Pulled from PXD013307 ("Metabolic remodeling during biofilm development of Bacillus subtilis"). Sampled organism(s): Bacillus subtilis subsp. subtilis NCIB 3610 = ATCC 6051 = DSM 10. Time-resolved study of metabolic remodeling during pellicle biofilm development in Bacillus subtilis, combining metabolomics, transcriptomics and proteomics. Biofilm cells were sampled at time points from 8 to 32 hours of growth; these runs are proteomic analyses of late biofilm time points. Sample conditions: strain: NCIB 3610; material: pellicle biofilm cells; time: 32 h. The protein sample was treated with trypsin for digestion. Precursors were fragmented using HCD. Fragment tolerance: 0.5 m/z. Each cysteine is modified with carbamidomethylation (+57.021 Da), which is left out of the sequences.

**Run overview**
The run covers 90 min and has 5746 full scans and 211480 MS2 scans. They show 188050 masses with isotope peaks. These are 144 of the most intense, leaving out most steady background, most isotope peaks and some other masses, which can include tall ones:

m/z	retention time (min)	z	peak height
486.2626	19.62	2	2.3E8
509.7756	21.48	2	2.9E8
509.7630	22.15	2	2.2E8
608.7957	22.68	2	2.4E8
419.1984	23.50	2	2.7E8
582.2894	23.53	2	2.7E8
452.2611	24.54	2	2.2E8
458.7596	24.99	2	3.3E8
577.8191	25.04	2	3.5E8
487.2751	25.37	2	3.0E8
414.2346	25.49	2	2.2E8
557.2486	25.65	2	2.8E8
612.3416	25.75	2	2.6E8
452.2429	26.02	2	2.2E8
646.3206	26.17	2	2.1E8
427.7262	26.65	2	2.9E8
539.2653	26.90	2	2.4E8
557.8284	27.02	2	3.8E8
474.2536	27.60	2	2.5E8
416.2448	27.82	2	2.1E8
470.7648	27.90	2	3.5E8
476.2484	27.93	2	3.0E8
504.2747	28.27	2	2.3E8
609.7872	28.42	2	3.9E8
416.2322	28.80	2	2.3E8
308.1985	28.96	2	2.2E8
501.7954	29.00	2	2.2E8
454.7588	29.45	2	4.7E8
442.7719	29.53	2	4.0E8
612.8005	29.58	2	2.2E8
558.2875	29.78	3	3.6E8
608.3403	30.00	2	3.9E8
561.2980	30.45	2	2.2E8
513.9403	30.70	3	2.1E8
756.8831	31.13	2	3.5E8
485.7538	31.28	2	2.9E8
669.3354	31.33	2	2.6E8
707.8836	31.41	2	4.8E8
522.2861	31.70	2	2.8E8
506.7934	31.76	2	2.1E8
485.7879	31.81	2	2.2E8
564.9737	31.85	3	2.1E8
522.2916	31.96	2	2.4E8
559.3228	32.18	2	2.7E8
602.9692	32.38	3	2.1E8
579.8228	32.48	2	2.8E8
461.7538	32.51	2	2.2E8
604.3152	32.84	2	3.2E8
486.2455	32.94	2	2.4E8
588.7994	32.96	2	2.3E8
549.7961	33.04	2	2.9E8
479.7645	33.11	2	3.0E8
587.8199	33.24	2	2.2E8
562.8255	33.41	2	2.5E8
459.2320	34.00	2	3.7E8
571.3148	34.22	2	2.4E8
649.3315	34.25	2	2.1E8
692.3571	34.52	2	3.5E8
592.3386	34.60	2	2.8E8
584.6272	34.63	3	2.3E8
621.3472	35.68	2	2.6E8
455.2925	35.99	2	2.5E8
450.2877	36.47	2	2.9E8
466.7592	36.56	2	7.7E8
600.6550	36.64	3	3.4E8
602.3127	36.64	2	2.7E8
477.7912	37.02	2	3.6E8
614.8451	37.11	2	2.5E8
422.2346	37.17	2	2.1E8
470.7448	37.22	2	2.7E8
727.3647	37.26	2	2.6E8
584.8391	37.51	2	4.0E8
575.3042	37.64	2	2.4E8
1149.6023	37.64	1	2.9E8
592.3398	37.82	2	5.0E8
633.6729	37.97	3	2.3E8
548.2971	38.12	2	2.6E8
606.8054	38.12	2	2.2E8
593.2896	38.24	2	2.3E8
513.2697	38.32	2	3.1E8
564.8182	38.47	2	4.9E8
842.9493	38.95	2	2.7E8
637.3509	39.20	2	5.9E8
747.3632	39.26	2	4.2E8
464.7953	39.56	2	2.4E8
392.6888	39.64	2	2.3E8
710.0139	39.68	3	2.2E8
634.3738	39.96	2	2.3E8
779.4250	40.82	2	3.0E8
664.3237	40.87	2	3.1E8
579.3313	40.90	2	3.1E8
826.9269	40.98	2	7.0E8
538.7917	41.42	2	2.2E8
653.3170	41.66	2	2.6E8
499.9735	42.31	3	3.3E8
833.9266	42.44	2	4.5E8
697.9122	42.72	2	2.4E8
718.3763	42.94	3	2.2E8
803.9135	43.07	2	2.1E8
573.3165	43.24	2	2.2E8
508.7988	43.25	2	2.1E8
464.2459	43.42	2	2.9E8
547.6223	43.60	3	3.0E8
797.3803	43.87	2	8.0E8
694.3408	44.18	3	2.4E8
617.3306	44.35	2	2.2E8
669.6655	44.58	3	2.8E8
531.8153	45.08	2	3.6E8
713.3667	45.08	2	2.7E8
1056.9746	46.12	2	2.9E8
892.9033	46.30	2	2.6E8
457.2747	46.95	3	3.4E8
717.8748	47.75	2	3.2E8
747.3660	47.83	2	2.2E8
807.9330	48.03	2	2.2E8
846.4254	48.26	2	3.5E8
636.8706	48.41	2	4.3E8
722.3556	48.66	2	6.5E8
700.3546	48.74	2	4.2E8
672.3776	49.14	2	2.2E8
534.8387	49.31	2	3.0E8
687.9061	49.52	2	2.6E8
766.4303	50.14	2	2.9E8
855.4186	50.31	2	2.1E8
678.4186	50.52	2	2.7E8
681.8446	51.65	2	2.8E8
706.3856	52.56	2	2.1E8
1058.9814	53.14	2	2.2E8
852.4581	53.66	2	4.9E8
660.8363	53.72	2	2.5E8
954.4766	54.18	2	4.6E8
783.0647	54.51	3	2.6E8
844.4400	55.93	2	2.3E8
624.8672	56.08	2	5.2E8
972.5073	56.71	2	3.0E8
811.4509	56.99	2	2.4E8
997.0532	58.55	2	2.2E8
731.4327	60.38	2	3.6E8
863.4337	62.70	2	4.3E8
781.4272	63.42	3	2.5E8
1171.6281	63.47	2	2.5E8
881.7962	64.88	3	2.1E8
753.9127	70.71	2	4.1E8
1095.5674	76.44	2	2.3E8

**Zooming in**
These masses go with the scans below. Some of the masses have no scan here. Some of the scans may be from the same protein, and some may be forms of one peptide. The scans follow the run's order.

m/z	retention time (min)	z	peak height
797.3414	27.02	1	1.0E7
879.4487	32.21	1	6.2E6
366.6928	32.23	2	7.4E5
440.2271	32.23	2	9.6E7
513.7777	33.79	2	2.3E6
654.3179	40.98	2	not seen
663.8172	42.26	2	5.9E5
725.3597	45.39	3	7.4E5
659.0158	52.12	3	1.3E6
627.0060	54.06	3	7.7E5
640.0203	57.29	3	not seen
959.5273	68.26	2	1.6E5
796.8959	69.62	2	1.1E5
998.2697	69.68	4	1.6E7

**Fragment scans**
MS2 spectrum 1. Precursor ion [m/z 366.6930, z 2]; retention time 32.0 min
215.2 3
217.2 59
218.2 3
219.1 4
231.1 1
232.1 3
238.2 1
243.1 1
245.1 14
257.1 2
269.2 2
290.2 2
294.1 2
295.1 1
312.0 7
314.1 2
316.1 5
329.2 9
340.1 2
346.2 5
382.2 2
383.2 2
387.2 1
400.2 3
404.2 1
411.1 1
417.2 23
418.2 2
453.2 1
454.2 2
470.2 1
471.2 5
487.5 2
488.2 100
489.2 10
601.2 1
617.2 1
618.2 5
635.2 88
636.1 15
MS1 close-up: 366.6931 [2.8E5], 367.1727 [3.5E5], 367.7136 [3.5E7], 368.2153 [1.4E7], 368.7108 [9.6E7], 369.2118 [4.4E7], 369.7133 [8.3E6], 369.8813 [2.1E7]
Annotated peaks:
232.1 → y2
346.2 → y3
417.2 → y4
488.2 → y5
635.2 → y6
245.1 → b2
316.1 → b3
215.2 → y2-17
329.2 → y3-17
400.2 → y4-17
471.2 → y5-17
618.2 → y6-17
217.2 → a2
418.2 → y4 isotope
489.2 → y5 isotope
636.1 → y6 isotope
Peptide candidates: {"PFAANGR": "very high"}

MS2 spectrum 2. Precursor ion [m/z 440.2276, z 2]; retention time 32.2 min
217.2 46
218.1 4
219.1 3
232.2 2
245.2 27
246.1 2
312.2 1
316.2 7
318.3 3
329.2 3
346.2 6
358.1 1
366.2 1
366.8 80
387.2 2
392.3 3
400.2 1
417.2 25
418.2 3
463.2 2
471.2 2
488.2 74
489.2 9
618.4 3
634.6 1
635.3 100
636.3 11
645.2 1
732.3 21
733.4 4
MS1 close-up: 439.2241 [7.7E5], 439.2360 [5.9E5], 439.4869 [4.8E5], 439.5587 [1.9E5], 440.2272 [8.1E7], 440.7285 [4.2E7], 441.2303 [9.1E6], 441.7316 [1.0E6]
Compared with scan 1, the neutral mass is about 147.07 Da heavier. The two peak together, so the shorter may have broken off the longer in the ion source. Recurring here: that scan's y2, y3, y4, y5 and y6. Shifted by that mass: scan 1's b2 to 392.3 (b3 here), b3 to 463.2 (b4 here).
Annotated peaks:
232.2 → y2
346.2 → y3
417.2 → y4
488.2 → y5
635.3 → y6
318.3 → y6^2+
732.3 → y7
366.8 → y7^2+
245.2 → b2
392.3 → b3
463.2 → b4
329.2 → y3-17
471.2 → y5-17
618.4 → y6-17
217.2 → a2
418.2 → y4 isotope
489.2 → y5 isotope
636.3 → y6 isotope
733.4 → y7 isotope
Peptide candidates: {"FPFAANGR": "very high"}

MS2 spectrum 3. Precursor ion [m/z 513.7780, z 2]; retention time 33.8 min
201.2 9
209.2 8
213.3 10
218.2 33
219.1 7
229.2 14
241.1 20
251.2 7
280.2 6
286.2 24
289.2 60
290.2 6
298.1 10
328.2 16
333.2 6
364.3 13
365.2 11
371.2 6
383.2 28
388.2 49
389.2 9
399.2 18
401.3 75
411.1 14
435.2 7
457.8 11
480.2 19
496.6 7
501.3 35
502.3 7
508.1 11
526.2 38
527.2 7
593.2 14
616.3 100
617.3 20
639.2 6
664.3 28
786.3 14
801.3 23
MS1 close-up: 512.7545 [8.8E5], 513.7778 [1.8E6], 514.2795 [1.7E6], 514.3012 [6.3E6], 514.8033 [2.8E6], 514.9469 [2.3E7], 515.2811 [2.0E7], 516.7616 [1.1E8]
Annotated peaks:
218.2 → y2
289.2 → y3
388.2 → y4
501.3 → y5
251.2 → y5^2+
616.3 → y6
786.3 → y8
241.1 → b2
298.1 → b3
411.1 → b4
526.2 → b5
639.2 → b6
371.2 → y4-17
280.2 → b3-18
508.1 → b5-18
383.2 → a4
389.2 → y4 isotope
502.3 → y5 isotope
527.2 → b5 isotope
617.3 → y6 isotope
Peptide candidates: {"E[Dehydrated]EGLDIVAAK": "low", "EE[Dehydrated]GLDIVAAK": "very low"}

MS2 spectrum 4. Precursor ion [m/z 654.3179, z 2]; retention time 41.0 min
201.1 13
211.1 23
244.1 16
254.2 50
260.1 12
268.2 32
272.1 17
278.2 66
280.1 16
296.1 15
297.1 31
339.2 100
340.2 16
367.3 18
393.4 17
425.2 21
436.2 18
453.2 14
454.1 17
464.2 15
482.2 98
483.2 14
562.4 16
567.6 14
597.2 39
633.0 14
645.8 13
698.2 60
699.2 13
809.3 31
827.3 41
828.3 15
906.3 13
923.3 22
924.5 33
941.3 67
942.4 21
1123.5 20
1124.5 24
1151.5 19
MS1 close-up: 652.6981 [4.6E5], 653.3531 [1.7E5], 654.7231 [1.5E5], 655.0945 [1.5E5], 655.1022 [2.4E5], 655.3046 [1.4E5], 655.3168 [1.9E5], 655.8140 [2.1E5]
Annotated peaks:
278.2 → y2
425.2 → y3
482.2 → y4
597.2 → y5
698.2 → y6
827.3 → y7
941.3 → y8
1123.5 → y10
562.4 → y10^2+
254.2 → b3
367.3 → b4
260.1 → y2-18
923.3 → y8-18
339.2 → a4
453.2 → a5
464.2 → b5-17 or y4-18
809.3 → b8-17 or y7-18
483.2 → y4 isotope
699.2 → y6 isotope
828.3 → y7 isotope
942.4 → y8 isotope
Peptide candidates: {"ALS[Dehydrated]LNETDGFMK": "moderate", "ALSLNE[Dehydrated]TDGFMK": "very low"}

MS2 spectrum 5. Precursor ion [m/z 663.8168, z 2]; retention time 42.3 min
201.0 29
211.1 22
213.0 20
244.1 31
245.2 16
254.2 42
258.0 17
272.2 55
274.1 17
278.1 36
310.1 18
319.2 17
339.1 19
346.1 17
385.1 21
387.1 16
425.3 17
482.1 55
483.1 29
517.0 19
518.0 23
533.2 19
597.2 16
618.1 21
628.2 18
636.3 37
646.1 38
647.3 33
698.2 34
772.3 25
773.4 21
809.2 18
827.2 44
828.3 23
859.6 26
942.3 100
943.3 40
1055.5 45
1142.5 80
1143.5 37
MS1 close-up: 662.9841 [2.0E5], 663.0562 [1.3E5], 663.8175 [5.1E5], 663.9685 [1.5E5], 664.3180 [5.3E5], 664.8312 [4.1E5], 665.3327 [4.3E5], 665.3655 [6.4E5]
Annotated peaks:
278.1 → y2
425.3 → y3
482.1 → y4
597.2 → y5
698.2 → y6
827.2 → y7
942.3 → y8
1055.5 → y9
1142.5 → y10
628.2 → y11^2+
272.2 → b3
385.1 → b4
809.2 → y7-18
254.2 → b3-18
244.1 → a3
943.3 → y8 isotope
1143.5 → y10 isotope
Peptide candidates: {"ALSLN[Deamidated]ETDGFMK": "very high"}

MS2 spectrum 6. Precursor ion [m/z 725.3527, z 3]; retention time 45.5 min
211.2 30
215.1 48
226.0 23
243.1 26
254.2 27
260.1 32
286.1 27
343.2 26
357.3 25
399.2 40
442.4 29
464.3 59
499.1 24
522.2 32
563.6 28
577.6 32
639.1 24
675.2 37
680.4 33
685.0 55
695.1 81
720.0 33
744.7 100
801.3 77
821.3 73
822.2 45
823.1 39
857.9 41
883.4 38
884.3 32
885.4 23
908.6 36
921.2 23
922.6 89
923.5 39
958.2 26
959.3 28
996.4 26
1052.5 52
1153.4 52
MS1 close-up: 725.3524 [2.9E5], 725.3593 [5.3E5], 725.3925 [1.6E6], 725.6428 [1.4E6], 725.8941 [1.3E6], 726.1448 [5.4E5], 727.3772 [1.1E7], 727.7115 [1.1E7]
Annotated peaks: nothing assigned
Peptide candidates: unidentified

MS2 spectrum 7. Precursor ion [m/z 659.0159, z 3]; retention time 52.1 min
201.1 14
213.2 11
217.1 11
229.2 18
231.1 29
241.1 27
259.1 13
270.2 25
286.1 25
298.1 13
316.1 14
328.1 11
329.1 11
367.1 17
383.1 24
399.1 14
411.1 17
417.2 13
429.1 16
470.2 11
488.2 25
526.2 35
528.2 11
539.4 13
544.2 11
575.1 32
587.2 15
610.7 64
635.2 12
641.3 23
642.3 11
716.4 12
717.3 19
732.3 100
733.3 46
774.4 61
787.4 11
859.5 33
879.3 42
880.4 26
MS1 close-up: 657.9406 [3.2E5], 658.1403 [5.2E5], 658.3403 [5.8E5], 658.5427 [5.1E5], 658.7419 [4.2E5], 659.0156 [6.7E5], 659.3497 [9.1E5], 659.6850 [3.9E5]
Compared with scan 2, this peptide measures about 1095.59 Da heavier. Shared peaks include that scan's y4, y5, y6 and y7.
Annotated peaks:
417.2 → y4
488.2 → y5
635.2 → y6
732.3 → y7
879.3 → y8
539.4 → y9^2+
575.1 → y10^2+
610.7 → y11^2+
716.4 → y13^2+
774.4 → y14^2+
859.5 → y16^2+
259.1 → b2
316.1 → b3
429.1 → b4
544.2 → b5
328.1 → y3-18
470.2 → y5-18
298.1 → b3-18
411.1 → b4-18
526.2 → b5-18
231.1 → a2
329.1 → y3-17 or b6^2+
733.3 → y7 isotope
Peptide candidates: {"EEGLDIVAAK[Butyryl]FPFAANGR": "low"}

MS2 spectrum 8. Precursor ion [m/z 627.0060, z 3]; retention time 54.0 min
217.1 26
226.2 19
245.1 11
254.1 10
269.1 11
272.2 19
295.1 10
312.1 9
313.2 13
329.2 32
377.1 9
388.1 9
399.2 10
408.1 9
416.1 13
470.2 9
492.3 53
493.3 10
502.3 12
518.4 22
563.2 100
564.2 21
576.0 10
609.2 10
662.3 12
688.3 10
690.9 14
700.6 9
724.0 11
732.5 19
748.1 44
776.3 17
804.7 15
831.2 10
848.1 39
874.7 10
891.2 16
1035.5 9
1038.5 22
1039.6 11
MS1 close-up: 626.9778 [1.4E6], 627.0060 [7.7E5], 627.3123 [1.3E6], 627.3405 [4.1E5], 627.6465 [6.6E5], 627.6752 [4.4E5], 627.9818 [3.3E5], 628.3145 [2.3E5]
Annotated peaks: nothing assigned
Peptide candidates: no confident match

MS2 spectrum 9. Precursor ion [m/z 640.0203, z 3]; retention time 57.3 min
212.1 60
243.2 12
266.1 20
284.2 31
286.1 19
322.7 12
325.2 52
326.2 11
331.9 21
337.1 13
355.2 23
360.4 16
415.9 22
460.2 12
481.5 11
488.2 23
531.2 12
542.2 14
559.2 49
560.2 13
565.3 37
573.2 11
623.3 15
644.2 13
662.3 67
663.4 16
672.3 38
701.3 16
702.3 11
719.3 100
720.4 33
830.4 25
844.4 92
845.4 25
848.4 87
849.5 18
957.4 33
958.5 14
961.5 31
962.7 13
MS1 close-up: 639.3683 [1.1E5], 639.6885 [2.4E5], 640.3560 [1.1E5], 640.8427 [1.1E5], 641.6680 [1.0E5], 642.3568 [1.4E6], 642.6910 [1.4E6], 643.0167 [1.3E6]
Annotated peaks:
284.2 → y2
355.2 → y3
565.3 → y5
662.3 → y6
331.9 → y6^2+
719.3 → y7
360.4 → y7^2+
848.4 → y8
961.5 → y9
481.5 → y9^2+
212.1 → b2
325.2 → b3
488.2 → b4
559.2 → b5
672.3 → b6
844.4 → b8
957.4 → b9
266.1 → y2-18
830.4 → y8-18
542.2 → b5-17
460.2 → a4
644.2 → y6-18 or a6
701.3 → y7-18 or a7
560.2 → b5 isotope
663.4 → y6 isotope
720.4 → y7 isotope
845.4 → b8 isotope
849.5 → y8 isotope
958.5 → b9 isotope
962.7 → y9 isotope
Peptide candidates: {"PNIYAIGDIIEGPPLAHK": "very high"}

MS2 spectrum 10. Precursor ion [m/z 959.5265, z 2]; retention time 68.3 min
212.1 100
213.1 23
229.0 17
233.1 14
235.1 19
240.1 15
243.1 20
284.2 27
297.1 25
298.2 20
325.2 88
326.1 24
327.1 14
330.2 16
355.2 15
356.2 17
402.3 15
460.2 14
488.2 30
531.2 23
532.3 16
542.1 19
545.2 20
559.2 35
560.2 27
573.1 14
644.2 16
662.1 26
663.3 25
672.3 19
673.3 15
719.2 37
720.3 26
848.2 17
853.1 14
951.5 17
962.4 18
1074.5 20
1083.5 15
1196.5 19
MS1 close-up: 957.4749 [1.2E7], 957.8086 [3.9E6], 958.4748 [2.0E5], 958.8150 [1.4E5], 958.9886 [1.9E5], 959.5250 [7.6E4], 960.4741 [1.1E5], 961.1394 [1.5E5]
The same neutral mass as scan 9, in a different charge state, but 11 min later. The peaks in common include that scan's b4, b5, b6, y2, y3, y6, y7 and y8.
Annotated peaks:
284.2 → y2
355.2 → y3
662.1 → y6
719.2 → y7
848.2 → y8
1074.5 → y10
212.1 → b2
325.2 → b3
488.2 → b4
559.2 → b5
672.3 → b6
542.1 → b5-17
297.1 → a3
460.2 → a4
531.2 → a5
644.2 → a6 or y6-18
Peptide candidates: {"PNIYAIGDIIEGPPLAHK": "very high"}

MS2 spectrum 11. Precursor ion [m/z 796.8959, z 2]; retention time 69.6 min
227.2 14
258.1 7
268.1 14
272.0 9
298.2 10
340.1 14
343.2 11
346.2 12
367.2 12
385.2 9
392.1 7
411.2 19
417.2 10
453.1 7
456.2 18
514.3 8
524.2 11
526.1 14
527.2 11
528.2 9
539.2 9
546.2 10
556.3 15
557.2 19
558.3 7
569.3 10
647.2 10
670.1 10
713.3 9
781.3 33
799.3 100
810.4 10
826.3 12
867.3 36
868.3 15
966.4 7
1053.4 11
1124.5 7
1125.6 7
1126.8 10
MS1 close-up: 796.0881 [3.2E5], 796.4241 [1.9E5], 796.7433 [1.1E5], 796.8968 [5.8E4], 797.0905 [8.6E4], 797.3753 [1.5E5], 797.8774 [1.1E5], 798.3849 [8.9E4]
Annotated peaks:
346.2 → y3
417.2 → y4
546.2 → y5
647.2 → y6
810.4 → y7
867.3 → y8
966.4 → y9
1053.4 → y10
1124.5 → y11
227.2 → b2
868.3 → y8 isotope
Peptide candidates: {"EPELASVGYTEAQAK": "very high"}

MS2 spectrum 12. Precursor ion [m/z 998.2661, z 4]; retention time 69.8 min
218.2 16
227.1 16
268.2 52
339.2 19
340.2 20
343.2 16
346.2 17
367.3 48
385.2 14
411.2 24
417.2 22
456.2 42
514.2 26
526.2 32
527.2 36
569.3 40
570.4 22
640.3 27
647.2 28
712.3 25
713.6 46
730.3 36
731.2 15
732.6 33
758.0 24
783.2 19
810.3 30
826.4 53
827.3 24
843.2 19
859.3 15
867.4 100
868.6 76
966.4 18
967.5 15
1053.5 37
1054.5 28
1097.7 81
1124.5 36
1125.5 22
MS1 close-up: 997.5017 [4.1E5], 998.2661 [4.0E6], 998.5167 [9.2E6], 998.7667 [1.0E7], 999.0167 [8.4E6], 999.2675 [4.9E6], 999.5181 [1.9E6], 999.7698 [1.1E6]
Compared with scan 11, the neutral mass is about 2397.26 Da heavier. Shared peaks include that scan's y3, y4, y6, y7, y8, y9, y10 and y11.
Annotated peaks:
218.2 → y2
346.2 → y3
417.2 → y4
647.2 → y6
810.3 → y7
867.4 → y8
966.4 → y9
1053.5 → y10
527.2 → y10^2+
1124.5 → y11
385.2 → b4
456.2 → b5
569.3 → b6
640.3 → b7
826.4 → b9
758.0 → b15^2+
827.3 → b9 isotope
1054.5 → y10 isotope
1125.5 → y11 isotope
Peptide candidates: {"IAAEAIAGEPAEIDYLGIPAVVFSEPELASVGYTEAQAK": "high"}

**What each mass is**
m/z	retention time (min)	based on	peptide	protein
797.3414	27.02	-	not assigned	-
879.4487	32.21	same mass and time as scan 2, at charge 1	FPFAANGR	pdhD
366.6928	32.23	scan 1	PFAANGR	pdhD
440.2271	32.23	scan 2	FPFAANGR	pdhD
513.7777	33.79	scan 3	E[Dehydrated]EGLDIVAAK (site uncertain)	pdhD
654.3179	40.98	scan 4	ALS[Dehydrated]LNETDGFMK (uncertain)	pdhD, if the peptide is right
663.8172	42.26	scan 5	ALSLN[Deamidated]ETDGFMK	pdhD
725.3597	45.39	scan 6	not assigned	-
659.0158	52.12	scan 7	EEGLDIVAAK[Butyryl]FPFAANGR (uncertain)	pdhD, if the peptide is right
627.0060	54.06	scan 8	not assigned	-
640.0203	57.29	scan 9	PNIYAIGDIIEGPPLAHK	pdhD
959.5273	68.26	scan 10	PNIYAIGDIIEGPPLAHK	pdhD
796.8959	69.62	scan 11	EPELASVGYTEAQAK	pdhD
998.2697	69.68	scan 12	IAAEAIAGEPAEIDYLGIPAVVFSEPELASVGYTEAQAK	pdhD

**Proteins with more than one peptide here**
- Scans 1, 2, 3, 5, 9, 10, 11 and 12: 7 peptides of Dihydrolipoyl dehydrogenase (pdhD, P21880). These scans cover residues 308-325 and 332-400 of its 470 residues. Scans 4 and 7 may belong here too.